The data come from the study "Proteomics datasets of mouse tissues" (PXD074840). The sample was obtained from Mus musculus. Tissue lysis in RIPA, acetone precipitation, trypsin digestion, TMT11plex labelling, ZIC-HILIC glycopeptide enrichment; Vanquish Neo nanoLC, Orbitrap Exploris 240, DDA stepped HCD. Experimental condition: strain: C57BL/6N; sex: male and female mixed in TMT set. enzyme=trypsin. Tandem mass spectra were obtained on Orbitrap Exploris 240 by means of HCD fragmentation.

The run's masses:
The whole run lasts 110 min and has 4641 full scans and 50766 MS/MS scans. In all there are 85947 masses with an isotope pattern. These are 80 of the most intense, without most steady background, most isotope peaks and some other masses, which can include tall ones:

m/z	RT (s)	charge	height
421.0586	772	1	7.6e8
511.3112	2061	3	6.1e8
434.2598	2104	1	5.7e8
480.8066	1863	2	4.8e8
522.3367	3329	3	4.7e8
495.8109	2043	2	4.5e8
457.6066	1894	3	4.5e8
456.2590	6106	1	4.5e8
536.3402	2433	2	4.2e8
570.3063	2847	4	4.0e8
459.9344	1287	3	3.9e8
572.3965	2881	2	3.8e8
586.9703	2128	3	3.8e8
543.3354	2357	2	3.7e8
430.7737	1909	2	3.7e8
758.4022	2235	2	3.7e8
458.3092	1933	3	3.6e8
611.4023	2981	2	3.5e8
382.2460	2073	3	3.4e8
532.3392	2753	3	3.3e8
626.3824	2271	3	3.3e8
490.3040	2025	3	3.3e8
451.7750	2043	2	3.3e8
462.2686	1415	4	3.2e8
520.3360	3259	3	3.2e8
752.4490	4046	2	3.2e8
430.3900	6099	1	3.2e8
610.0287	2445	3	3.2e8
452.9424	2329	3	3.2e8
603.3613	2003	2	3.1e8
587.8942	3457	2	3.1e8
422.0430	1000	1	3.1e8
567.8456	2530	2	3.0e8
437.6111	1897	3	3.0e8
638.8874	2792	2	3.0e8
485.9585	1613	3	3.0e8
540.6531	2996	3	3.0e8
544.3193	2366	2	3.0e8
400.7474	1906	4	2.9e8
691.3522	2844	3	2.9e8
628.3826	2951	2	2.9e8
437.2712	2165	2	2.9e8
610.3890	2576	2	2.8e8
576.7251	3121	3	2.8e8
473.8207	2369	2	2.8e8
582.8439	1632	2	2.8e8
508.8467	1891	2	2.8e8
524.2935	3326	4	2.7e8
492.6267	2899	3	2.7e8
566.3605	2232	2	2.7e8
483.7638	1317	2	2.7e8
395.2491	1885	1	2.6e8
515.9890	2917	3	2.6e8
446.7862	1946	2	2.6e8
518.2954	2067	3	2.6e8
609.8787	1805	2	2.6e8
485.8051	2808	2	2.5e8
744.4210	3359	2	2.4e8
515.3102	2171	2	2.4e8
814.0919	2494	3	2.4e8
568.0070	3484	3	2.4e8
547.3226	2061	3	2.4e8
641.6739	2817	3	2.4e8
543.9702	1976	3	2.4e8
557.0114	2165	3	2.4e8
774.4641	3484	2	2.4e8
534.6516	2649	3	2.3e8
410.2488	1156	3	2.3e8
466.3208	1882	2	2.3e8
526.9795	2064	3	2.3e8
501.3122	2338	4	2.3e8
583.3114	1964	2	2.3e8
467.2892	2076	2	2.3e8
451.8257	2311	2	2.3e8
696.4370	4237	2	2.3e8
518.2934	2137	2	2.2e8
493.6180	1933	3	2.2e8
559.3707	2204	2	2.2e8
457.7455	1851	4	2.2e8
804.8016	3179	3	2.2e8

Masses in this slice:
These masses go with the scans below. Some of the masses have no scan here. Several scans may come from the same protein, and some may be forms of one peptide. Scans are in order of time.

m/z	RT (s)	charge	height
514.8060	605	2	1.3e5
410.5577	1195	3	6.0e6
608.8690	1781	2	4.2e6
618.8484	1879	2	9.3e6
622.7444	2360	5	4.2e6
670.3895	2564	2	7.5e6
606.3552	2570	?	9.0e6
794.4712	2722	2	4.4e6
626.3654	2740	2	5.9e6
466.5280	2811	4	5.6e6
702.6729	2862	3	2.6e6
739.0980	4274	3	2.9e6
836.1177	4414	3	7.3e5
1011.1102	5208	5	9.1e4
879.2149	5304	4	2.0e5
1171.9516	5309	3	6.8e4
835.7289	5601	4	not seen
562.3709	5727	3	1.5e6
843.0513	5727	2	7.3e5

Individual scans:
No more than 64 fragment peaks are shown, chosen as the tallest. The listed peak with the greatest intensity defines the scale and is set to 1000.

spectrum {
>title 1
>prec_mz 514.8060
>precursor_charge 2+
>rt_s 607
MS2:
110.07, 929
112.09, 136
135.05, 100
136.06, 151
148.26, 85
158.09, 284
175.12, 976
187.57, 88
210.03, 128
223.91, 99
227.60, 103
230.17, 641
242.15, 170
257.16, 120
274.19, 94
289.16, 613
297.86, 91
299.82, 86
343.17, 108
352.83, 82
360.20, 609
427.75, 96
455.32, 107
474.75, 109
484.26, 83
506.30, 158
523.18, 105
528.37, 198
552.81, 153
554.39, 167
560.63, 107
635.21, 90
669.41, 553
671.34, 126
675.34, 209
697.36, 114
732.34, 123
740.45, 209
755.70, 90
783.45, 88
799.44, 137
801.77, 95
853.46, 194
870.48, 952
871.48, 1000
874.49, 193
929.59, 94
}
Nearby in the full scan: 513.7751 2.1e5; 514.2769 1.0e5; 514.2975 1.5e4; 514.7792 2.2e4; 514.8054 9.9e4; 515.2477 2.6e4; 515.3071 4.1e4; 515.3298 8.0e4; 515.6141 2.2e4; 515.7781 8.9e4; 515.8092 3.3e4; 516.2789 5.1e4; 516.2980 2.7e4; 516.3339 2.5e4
Assignments: y1 (175.12), whole tag (230.17), y3 (360.20), b4 (669.41), y1-NH3 (158.09), b3 (554.39), prec-NH3 2+ (506.30), imm. R-NH3 (112.09), y6 (671.34), y3-NH3 (343.17), b2 (455.32), b6 2+ (427.75), b5 (783.45)
Proposed peptides:
1) K[+229.1629]PVDNAR (possible)
2) [+229.1629]-KPVDNAR (unlikely)

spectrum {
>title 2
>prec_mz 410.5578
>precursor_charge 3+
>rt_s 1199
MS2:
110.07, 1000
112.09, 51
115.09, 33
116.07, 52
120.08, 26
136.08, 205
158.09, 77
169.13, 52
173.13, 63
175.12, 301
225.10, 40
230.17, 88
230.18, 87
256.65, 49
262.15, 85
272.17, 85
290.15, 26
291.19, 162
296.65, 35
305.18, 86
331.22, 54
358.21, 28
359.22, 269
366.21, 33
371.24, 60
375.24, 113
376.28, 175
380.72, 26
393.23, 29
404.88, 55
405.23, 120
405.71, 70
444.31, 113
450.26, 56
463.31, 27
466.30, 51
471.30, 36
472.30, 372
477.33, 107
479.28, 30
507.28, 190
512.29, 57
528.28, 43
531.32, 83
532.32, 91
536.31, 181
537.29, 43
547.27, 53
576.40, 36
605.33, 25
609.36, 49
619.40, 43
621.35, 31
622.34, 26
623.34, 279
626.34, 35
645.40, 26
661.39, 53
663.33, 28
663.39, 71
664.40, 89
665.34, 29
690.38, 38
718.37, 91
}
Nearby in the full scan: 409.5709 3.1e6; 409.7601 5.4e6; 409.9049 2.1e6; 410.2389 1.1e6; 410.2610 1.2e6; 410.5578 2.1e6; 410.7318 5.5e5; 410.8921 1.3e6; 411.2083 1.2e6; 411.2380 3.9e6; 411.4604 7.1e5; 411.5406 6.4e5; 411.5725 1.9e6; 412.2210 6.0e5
Assignments: imm. H (110.07), y1 (175.12), imm. Y (136.08), b3 (507.28), y3 (375.24), b5 (718.37), whole tag (230.17), y2 (262.15), y1-NH3 (158.09), y4 (512.29), b2 (450.26), prec-NH3 3+ (404.88), imm. R-NH3 (112.09), y4 2+ (256.65), b8 2+ (528.28), a5 (690.38), y5 (626.34), a3 (479.28), b1 (393.23)
Proposed peptides:
1) [+229.1629]-YGGPNHISR (confident)

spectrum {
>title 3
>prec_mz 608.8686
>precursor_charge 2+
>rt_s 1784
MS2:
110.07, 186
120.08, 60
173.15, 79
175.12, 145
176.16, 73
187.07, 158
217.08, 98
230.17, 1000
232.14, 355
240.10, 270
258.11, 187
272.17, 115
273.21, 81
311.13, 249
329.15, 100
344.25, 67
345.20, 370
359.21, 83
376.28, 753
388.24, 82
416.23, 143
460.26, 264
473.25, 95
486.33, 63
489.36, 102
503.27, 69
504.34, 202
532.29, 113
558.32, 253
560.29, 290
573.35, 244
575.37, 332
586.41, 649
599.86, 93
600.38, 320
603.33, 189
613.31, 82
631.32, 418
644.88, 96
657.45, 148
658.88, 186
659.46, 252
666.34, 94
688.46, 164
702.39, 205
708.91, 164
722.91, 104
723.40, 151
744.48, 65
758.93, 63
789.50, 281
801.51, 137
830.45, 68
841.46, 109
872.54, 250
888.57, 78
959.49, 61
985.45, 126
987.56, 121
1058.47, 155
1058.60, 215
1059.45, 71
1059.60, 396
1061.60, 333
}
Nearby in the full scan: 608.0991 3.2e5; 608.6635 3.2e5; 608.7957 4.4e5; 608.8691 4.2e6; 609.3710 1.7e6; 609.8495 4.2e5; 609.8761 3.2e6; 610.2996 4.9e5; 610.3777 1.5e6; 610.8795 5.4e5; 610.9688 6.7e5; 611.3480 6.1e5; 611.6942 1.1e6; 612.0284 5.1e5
Assignments: whole tag (230.17), y1 (376.28), y3 (586.41), b5 (631.32), b1 (345.20), b4 (560.29), y7 (872.54), a5 (603.33), y4 (657.45), b2 (416.23), y6 (801.51), a4 (532.29), b7 (841.46), y2 (489.36), b3 (473.25), prec-H2O 2+ (599.86), a2 (388.24), b5-H2O (613.31), y5 (744.48)
Proposed peptides:
1) [+229.1629]-DAGSAPLK[+229.1629] (confident)

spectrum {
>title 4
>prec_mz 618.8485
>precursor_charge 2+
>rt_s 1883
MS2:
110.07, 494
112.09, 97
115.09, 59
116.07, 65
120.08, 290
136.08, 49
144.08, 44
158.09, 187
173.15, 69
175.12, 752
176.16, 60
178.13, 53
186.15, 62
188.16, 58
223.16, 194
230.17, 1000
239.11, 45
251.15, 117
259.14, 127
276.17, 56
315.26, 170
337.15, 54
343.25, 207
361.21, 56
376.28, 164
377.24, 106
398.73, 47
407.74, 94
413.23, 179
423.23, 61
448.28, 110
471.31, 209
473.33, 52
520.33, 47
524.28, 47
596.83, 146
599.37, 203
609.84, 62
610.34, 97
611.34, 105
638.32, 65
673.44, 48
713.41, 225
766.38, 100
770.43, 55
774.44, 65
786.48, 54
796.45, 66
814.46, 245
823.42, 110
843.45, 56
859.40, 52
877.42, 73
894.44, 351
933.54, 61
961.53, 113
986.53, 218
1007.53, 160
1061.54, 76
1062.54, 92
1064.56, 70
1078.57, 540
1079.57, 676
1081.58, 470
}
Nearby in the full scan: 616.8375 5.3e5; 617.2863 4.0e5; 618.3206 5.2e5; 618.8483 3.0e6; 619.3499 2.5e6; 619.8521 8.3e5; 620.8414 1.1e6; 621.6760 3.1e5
Assignments: whole tag (230.17), y1 (175.12), y7 (894.44), imm. F (120.08), b5 (814.46), b4 (713.41), b2 (471.31), b1 (343.25), b3 (599.37), y1-NH3 (158.09), a1 (315.26), y2-NH3 (259.14), b6 (961.53), y6 (766.38), imm. R-NH3 (112.09), prec-NH3 2+ (610.34), y7-NH3 (877.42), b5-H2O (796.45), y5 (638.32), prec-H2O 2+ (609.84), y3 (423.23), a6 (933.54), y2 (276.17), y4 (524.28)
Proposed peptides:
1) [+229.1629]-IQQNTFTR (confident)

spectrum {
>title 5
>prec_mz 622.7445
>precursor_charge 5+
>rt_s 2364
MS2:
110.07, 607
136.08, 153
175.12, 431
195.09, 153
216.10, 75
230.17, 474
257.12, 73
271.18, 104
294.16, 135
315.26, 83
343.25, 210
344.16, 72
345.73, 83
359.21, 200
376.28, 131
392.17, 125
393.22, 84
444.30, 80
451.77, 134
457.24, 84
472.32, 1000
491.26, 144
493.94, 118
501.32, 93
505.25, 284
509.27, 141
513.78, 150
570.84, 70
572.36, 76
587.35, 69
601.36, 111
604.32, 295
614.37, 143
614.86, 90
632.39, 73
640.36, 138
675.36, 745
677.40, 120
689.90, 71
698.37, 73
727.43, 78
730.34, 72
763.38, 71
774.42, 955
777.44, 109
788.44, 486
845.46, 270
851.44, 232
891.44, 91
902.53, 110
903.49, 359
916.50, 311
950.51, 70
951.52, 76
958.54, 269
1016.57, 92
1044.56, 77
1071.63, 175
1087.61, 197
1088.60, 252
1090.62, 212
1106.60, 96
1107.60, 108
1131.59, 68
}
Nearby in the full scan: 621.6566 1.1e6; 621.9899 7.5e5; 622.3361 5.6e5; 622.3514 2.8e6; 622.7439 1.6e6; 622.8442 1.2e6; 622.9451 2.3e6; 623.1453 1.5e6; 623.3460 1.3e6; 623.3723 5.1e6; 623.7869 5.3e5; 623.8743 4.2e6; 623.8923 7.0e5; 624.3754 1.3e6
Assignments: imm. H (110.07), y5-NH3 (788.44), whole tag (230.17), y1 (175.12), y20 3+ (903.49), imm. Y (136.08), y9 2+ (640.36), y6 2+ (451.77), y6 (902.53), b3 (501.32), y4 2+ (345.73), y10 2+ (689.90)
Proposed peptides:
1) [+229.1629]-ATVHDNK[+229.1629]DGTYAVTYIPDK[+229.1629]TGR (probable)

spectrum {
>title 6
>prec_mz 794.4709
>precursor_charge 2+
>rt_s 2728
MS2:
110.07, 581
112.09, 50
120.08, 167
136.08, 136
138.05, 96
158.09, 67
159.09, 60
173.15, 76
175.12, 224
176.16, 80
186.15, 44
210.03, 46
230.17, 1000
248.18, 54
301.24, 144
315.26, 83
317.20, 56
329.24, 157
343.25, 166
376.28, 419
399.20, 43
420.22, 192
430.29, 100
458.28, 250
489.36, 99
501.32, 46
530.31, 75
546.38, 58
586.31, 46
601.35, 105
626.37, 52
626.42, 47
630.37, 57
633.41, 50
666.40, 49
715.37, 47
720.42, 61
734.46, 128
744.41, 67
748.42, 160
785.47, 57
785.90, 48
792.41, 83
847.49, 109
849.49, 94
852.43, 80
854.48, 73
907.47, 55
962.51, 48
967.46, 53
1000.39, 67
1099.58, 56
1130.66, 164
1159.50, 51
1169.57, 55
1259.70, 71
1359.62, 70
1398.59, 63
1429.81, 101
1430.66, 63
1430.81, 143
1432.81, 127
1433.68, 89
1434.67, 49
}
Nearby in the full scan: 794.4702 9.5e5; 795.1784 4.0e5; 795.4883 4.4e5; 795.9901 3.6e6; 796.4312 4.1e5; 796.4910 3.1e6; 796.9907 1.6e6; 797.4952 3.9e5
Assignments: whole tag (230.17), y1 (376.28), b2 (458.28), y9 (1130.66), b1 (329.24), a1 (301.24), y5 (734.46), a2 (430.29), y2 (489.36), y6 (849.49), b6 (854.48), y10 (1259.70), y3 (546.38), prec-H2O 2+ (785.47), b9 (1099.58), b4 (626.37), y4 (633.41)
Proposed peptides:
1) [+229.1629]-VEPAIDTSGIK[+229.1629] (confident)

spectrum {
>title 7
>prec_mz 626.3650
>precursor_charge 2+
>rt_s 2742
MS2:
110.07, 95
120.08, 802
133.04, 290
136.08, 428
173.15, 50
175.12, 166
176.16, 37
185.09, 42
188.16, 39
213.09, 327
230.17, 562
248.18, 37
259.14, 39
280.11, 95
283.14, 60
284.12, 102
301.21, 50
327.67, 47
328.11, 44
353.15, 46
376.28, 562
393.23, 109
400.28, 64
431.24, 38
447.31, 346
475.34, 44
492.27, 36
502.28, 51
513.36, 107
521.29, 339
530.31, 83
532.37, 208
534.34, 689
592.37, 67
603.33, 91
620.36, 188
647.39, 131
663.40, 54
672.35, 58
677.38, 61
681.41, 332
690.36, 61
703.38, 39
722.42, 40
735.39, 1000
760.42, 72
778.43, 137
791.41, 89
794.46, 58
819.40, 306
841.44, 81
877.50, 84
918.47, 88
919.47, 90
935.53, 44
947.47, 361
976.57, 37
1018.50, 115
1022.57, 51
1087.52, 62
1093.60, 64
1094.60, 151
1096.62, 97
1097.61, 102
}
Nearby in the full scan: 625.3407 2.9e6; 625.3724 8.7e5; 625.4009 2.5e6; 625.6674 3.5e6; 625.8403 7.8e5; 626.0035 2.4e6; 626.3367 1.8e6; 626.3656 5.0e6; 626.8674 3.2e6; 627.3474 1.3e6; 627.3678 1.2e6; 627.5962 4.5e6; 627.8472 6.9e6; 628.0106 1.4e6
Assignments: imm. F (120.08), whole tag (230.17), y1 (175.12), b5 (778.43), b6 (877.50), b3 (530.31), b5-H2O (760.42), b4 (677.38), y8 (935.53), y6 (722.42), y2-NH3 (259.14), b2 (431.24), b7 (976.57)
Proposed peptides:
1) [+229.1629]-SNVFTVVTR (confident)

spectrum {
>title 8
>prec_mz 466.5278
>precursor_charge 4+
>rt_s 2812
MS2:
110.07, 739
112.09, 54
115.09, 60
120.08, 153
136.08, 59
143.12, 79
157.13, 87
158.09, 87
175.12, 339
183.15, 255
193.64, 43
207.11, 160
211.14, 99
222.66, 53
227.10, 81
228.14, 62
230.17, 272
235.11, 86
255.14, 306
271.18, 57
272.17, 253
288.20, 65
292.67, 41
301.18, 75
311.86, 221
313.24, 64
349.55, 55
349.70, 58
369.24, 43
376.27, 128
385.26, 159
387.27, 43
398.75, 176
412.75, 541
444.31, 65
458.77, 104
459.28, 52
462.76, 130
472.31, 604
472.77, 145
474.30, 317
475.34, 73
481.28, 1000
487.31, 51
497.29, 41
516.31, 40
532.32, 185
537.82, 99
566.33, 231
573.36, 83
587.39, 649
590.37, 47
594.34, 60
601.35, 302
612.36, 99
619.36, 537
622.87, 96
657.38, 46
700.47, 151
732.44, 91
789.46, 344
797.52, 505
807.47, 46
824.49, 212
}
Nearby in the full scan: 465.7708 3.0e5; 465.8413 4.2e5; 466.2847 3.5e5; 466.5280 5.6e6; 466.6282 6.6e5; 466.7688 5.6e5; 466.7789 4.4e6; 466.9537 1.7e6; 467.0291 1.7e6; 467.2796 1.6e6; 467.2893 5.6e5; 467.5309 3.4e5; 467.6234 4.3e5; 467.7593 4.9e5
Assignments: b6 2+ (481.28), imm. H (110.07), b5 2+ (412.75), y5 (619.36), y7 (789.46), y1 (175.12), y2-NH3 (255.14), y5-H2O (601.35), whole tag (230.17), int(LP-CO) (183.15), y2 (272.17), b8 2+ (566.33), b5 (824.49), y4 (532.32), int(SF-CO) (207.11), y3 (385.26), imm. F (120.08), b6-NH3 2+ (472.77), int(LP) (211.14), b7 2+ (537.82), b9 2+ (622.87), y6 (732.44), y1-NH3 (158.09), int(SF) (235.11), y5-H2O 2+ (301.18), imm. R-NH3 (112.09), b10-H2O 2+ (657.38), b5-NH3 (807.47), b1 2+ (193.64)
Proposed peptides:
1) [+229.1629]-RLPNNHIGISFIPR (confident)

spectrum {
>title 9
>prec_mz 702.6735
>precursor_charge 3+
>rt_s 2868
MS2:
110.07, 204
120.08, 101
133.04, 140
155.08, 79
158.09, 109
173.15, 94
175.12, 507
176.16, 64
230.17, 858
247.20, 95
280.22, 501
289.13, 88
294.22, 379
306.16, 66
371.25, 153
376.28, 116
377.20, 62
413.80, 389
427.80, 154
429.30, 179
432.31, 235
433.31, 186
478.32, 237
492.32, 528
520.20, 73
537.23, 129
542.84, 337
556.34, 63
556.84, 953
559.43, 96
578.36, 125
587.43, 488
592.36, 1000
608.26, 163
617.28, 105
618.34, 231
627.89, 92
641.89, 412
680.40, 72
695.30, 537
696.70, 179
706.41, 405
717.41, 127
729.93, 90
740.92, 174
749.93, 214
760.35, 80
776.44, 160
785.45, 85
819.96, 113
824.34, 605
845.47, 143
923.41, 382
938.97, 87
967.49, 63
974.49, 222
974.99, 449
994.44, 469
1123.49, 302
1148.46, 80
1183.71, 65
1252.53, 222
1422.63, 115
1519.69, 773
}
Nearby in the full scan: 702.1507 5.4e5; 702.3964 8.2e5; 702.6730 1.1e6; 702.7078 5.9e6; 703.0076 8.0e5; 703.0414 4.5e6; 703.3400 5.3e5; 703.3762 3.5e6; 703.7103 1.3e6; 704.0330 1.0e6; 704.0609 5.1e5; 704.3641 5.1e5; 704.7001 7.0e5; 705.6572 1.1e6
Assignments: whole tag (230.17), y12 2+ (695.30), y1 (175.12), b4 (618.34), b6 (845.47), imm. C(cam) (133.04), b5 (717.41), y1-NH3 (158.09), y5 (617.28), imm. F (120.08), y10 (1148.46)
Proposed peptides:
1) [+229.1629]-SPFGVQIGEAC[+57.0215]NPNAC[+57.0215]R (probable)

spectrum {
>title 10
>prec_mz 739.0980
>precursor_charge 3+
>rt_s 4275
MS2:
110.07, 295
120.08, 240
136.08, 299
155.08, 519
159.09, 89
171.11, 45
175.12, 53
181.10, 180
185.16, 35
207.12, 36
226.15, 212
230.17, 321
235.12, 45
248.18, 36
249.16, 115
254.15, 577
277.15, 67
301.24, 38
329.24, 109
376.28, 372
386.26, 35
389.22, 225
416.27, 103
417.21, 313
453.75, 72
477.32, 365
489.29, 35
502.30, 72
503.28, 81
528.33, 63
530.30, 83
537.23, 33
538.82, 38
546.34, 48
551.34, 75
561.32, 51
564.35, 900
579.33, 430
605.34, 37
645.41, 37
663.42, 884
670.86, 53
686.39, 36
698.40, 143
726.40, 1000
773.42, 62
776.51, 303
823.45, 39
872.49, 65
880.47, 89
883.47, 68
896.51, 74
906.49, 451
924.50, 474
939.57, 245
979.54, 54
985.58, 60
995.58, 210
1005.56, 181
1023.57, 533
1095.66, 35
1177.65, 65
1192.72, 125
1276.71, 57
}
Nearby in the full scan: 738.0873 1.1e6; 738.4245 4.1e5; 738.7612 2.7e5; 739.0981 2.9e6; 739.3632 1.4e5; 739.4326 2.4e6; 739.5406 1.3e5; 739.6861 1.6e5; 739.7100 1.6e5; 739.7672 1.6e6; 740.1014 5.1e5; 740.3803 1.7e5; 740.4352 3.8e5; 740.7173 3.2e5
Assignments: b4 (726.40), y3 (564.35), y4 (663.42), int(VPG) (254.15), b7 (1023.57), int(PG) (155.08), b6 (924.50), b6-H2O (906.49), b3 (579.33), y1 (376.28), y2 (477.32), whole tag (230.17), int(PGVY) (417.21), y5 (776.51), imm. Y (136.08), y6 (939.57), imm. F (120.08), a7 (995.58), b7-H2O (1005.56), a4 (698.40), y9 (1192.72), int(YI-CO) (249.16), b1 (329.24), b2 (416.27), int(PGVYI) (530.30), a3 (551.34), a6 (896.51), int(YI) (277.15), b9 (1177.65), b10 (1276.71), b3-H2O (561.32), y3-H2O (546.34), b5 (823.45), a1 (301.24), y4-H2O (645.41), y8 (1095.66)
Proposed peptides:
1) [+229.1629]-VSYFPTVPGVYIVSTK[+229.1629] (confident)
Likely interfering peptide: [+229.1629]-DLLDSVLPHLYNETK[+229.1629] (3+), giving b4 (686.39), b5 (773.42), b6 (872.49), y5 (883.47), b7 (985.58)

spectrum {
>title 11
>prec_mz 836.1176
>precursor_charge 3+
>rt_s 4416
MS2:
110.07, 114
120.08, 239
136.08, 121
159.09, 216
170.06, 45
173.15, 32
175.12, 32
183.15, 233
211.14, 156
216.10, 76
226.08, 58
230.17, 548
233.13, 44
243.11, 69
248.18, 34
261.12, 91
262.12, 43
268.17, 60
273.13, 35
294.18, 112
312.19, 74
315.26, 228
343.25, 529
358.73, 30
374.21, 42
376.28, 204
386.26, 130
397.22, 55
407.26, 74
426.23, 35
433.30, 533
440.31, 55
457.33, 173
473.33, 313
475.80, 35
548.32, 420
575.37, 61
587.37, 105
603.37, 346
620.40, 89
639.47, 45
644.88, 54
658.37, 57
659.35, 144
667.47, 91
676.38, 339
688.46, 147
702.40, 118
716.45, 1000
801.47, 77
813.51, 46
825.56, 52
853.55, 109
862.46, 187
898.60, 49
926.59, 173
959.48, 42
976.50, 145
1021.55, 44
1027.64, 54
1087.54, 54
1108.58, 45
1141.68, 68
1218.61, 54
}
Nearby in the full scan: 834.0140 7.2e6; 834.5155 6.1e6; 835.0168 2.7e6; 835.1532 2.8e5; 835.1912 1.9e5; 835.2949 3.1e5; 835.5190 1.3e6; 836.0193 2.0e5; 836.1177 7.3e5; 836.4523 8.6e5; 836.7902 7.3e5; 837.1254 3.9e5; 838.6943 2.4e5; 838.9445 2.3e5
Assignments: b4 (716.45), whole tag (230.17), y2 (433.30), b1 (343.25), y3 (548.32), b3 (603.37), y4 (676.38), imm. F (120.08), int(LP-CO) (183.15), a1 (315.26), imm. W (159.09), y1 (376.28), y5 (862.46), b6 (926.59), int(LP) (211.14), a4 (688.46), y6 (976.50), y4-NH3 (659.35), imm. Y (136.08), int(PIT-H2O) (294.18), int(PY) (261.12), int(TN) (216.10), int(PIT) (312.19), int(NQ) (243.11), b8 (1141.68), a3 (575.37), y4-H2O (658.37), b2 (440.31), y7-NH3 (1087.54), y8 (1218.61), b7 (1027.64), a6 (898.60), b5 (813.51), int(PY-CO) (233.13), int(NF) (262.12), y6-NH3 (959.48), int(PYL) (374.21), int(PITN) (426.23)
Proposed peptides:
1) [+229.1629]-IPYLPITNFNQNWQDGK[+229.1629] (confident)

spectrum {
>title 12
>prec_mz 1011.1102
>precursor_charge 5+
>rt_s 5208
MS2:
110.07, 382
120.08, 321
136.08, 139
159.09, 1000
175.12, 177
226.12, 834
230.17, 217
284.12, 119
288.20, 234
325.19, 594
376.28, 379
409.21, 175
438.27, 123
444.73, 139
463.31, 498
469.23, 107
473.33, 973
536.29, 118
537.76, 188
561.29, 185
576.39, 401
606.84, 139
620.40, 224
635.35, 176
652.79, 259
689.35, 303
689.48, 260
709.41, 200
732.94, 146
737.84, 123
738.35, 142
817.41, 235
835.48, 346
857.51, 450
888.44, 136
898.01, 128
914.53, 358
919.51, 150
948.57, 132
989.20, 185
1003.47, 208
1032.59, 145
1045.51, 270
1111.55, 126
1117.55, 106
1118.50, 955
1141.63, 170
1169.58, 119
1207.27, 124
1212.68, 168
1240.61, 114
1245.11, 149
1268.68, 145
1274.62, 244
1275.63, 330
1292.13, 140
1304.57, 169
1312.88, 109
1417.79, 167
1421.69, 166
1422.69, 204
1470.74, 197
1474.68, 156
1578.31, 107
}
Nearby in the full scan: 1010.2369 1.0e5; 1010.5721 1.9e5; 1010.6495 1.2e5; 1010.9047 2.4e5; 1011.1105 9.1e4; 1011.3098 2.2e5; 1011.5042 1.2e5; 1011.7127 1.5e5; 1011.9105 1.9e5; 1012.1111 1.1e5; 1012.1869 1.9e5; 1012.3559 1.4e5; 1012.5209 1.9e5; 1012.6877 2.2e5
Assignments: imm. W (159.09), y2 (473.33), b8 (1118.50), int(PQ) (226.12), int(VPQ) (325.19), imm. H (110.07), y1 (376.28), y5 (835.48), imm. F (120.08), b4 (689.35), b5 (817.41), y3 (620.40), whole tag (230.17), b7 (1003.47), y23 2+ (1470.74), b3 (561.29), b9 (1304.57), y8 (1212.68), b11 (1474.68), imm. Y (136.08), b6 (888.44), y6 (948.57), y17 2+ (1111.55), int(PQVI) (438.27), int(PEEI) (469.23)
Proposed peptides:
1) [+229.1629]-EAMQQADDWLGVPQVITPEEIIHPDVDEHSVMTYLSQFPK[+229.1629] (probable)

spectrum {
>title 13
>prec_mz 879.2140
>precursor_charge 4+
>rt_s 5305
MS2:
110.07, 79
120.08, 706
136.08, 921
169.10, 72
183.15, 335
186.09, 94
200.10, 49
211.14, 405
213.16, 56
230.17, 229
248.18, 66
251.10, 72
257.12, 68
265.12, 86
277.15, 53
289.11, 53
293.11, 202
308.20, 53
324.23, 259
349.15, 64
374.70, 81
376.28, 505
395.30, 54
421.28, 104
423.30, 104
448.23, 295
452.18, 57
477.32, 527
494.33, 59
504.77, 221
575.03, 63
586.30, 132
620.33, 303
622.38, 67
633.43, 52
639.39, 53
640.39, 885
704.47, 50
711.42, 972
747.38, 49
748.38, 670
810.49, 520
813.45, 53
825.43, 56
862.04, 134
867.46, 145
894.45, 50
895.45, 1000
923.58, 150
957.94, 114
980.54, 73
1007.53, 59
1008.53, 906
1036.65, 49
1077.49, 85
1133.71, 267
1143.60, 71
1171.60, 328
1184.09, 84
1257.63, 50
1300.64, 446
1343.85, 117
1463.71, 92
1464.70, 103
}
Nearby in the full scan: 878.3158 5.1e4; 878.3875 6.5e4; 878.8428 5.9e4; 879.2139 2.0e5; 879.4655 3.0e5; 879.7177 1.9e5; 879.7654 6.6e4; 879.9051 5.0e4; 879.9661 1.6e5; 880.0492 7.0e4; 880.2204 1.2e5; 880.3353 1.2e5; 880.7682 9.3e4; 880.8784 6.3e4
Assignments: b6 (895.45), y4 (711.42), imm. Y (136.08), b7 (1008.53), y3 (640.39), imm. F (120.08), b5 (748.38), y2 (477.32), y5 (810.49), y1 (376.28), b9 (1300.64), int(PL) (211.14), int(PL-CO) (183.15), b8 (1171.60), b4 (620.33), y8 (1133.71), int(LPL) (324.23), whole tag (230.17), int(YE) (293.11), y6 (923.58), a6 (867.46), y10 (1343.85), int(PLPL) (421.28), int(PLLV) (423.30), b10 isotope (1464.70), int(GQ) (186.09), b10 (1463.71), int(YT) (265.12), a7 (980.54), int(AP) (169.10), int(YS) (251.10), a8 (1143.60), int(GQA) (257.12), y3-H2O (622.38), int(YGQ) (349.15), int(PLLVA) (494.33), int(YSSN) (452.18), int(LV) (213.16), int(LY) (277.15), int(SSN) (289.11), int(PLP) (308.20), int(PLPLLV) (633.43), int(QA) (200.10), y7 (1036.65)
Proposed peptides:
1) [+229.1629]-GFADQFLYEYSSNYGQAPLPLLVAYTK[+229.1629] (confident)

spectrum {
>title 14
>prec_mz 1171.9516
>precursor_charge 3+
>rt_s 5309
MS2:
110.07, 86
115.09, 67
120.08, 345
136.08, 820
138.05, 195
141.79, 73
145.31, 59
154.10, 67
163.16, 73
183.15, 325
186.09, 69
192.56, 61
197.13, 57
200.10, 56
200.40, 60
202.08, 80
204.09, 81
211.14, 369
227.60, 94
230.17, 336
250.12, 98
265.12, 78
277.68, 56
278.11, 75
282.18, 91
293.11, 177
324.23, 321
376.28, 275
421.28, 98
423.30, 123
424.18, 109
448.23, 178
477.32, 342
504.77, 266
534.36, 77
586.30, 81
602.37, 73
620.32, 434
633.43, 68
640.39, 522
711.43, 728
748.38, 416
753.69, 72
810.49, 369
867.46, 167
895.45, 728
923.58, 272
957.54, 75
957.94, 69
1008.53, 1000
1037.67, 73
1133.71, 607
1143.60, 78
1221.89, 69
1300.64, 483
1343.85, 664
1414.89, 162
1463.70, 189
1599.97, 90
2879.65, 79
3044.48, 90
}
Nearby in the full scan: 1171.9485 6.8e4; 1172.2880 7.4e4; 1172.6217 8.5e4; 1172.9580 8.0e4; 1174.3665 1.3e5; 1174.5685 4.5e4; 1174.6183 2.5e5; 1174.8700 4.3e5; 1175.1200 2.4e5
Same neutral mass as scan 13, at another charge and at about the same time. The peaks in common include that scan's y1, y2, y3, y4, y5, y6, y8 and y10.
Assignments: b7 (1008.53), imm. Y (136.08), b6 (895.45), y4 (711.43), y10 (1343.85), y8 (1133.71), y3 (640.39), b9 (1300.64), b4 (620.32), b5 (748.38), y5 (810.49), int(PL) (211.14), imm. F (120.08), y2 (477.32), whole tag (230.17), int(PL-CO) (183.15), int(LPL) (324.23), y1 (376.28), y6 (923.58), b10 (1463.70), int(YE) (293.11), a6 (867.46), y11 (1414.89), int(PLLV) (423.30), int(NY-CO) (250.12), int(PLPL) (421.28), int(APL) (282.18), y13 (1599.97), int(SN) (202.08), int(YT) (265.12), int(PLPLL) (534.36), int(NY) (278.11), int(GQ) (186.09), int(QA) (200.10)
Proposed peptides:
1) [+229.1629]-GFADQFLYEYSSNYGQAPLPLLVAYTK[+229.1629] (confident)

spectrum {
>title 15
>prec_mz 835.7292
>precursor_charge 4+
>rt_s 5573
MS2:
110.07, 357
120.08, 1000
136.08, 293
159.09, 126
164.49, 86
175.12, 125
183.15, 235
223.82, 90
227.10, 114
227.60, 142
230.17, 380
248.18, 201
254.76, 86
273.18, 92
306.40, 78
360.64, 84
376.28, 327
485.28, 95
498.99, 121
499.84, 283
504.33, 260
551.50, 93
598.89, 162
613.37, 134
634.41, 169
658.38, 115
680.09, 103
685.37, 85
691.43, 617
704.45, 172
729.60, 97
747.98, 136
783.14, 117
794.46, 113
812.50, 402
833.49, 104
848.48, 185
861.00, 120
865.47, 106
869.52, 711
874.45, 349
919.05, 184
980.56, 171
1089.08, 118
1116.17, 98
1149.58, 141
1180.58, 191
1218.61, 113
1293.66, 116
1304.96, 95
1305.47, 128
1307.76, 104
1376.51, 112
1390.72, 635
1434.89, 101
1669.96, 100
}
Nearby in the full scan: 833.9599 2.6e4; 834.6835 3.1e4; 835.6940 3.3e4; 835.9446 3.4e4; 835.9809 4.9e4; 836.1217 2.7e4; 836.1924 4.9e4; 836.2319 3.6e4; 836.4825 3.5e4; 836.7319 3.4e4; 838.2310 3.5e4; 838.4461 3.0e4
Assignments: imm. F (120.08), b12 2+ (869.52), y12 (1390.72), b9 2+ (691.43), b11 2+ (812.50), whole tag (230.17), b5 2+ (499.84), y10 (1180.58), b13 2+ (919.05), b8 2+ (634.41), b7 2+ (598.89), b10 2+ (747.98), y1 (175.12), b12-NH3 2+ (861.00), y11 (1293.66), y7 (865.47), b17 2+ (1116.17)
Proposed peptides:
1) [+229.1629]-LAQK[+229.1629]VPTANLENVLPLAEDFTEILSR (confident)

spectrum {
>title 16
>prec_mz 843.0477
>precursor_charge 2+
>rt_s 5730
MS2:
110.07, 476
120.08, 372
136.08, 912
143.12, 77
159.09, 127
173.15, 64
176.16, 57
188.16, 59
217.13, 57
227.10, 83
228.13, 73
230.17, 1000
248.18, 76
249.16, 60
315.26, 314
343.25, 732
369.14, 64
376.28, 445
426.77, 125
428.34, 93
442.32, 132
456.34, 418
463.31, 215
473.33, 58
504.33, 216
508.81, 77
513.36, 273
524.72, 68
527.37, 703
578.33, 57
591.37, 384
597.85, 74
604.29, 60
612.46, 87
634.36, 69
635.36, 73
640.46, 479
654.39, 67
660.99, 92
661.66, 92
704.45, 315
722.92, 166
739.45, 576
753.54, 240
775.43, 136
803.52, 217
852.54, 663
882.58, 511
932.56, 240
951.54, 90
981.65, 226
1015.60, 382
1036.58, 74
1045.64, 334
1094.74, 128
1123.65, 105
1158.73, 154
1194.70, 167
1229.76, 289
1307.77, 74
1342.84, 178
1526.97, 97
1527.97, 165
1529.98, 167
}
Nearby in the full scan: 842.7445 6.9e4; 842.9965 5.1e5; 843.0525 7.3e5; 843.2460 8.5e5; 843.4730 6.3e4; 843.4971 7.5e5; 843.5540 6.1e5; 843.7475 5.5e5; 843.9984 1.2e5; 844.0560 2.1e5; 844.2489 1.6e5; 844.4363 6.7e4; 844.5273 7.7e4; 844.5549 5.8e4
Assignments: whole tag (230.17), b1 (343.25), b3 (527.37), b6 (882.58), b4 (640.46), y1 (376.28), b2 (456.34), y3 (591.37), y7 (1045.64), y4 (704.45), a1 (315.26), y9 (1229.76), b5 (753.54), y6 (932.56), b7 (981.65), y5 (803.52), y2 (504.33), y10 (1342.84), y8 (1158.73), b8 (1094.74), a2 (428.34), a4 (612.46)
Proposed peptides:
1) [+229.1629]-LIALLEVLSQK[+229.1629] (probable)
Likely interfering peptide: [+229.1629]-IVAPELYIAVGISGAIQHLAGMK[+229.1629]DSK[+229.1629] (4+), giving b2 (442.32), y2 (463.31), b3 (513.36), y3 (578.33), b5 (739.45), b6 (852.54), b7 (1015.60), y6 (1123.65), y7 (1194.70), y8 (1307.77)

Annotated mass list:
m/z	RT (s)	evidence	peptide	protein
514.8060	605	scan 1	K[+229.1629]PVDNAR (uncertain)	Flnb, if the peptide is right
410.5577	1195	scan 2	[+229.1629]-YGGPNHISR	Flnb
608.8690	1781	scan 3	[+229.1629]-DAGSAPLK[+229.1629]	Flnb
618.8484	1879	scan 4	[+229.1629]-IQQNTFTR	Flnb (or a close relative)
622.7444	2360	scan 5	[+229.1629]-ATVHDNK[+229.1629]DGTYAVTYIPDK[+229.1629]TGR	Flnb
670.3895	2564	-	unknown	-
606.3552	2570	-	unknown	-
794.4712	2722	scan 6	[+229.1629]-VEPAIDTSGIK[+229.1629]	Flnb
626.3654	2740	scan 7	[+229.1629]-SNVFTVVTR	Flnb
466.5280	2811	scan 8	[+229.1629]-RLPNNHIGISFIPR	Flnb
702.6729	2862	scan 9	[+229.1629]-SPFGVQIGEAC[+57.0215]NPNAC[+57.0215]R	Flnb
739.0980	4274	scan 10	[+229.1629]-VSYFPTVPGVYIVSTK[+229.1629]	Flnb
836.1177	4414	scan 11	[+229.1629]-IPYLPITNFNQNWQDGK[+229.1629]	Flnb
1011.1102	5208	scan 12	[+229.1629]-EAMQQADDWLGVPQVITPEEIIHPDVDEHSVMTYLSQFPK[+229.1629]	Flnb
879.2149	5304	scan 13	[+229.1629]-GFADQFLYEYSSNYGQAPLPLLVAYTK[+229.1629]	Gc
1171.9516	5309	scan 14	[+229.1629]-GFADQFLYEYSSNYGQAPLPLLVAYTK[+229.1629]	Gc
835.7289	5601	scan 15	[+229.1629]-LAQK[+229.1629]VPTANLENVLPLAEDFTEILSR	Gc
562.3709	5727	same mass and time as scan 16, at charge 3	[+229.1629]-LIALLEVLSQK[+229.1629]	Flnb (or a close relative)
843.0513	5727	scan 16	[+229.1629]-LIALLEVLSQK[+229.1629]	Flnb (or a close relative)

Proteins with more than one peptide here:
- Scans 2, 3, 4, 5, 6, 7, 8, 9, 10, 11, 12 and 16: 12 peptides of Filamin-B (Flnb, Q80X90). These scans cover residues 17-24, 50-60, 153-169, 200-239, 440-456, 674-681, 1222-1232, 1346-1354, 1566-1587, 1956-1969, 2059-2074 and 2456-2464 of its 2602 residues. 2 of the peptides could also come from a close relative. Scan 1 may belong here too.
- Scans 13, 14 and 15: 2 peptides of Vitamin D-binding protein (Gc, P21614). These scans cover residues 154-180 and 239-264 of its 476 residues.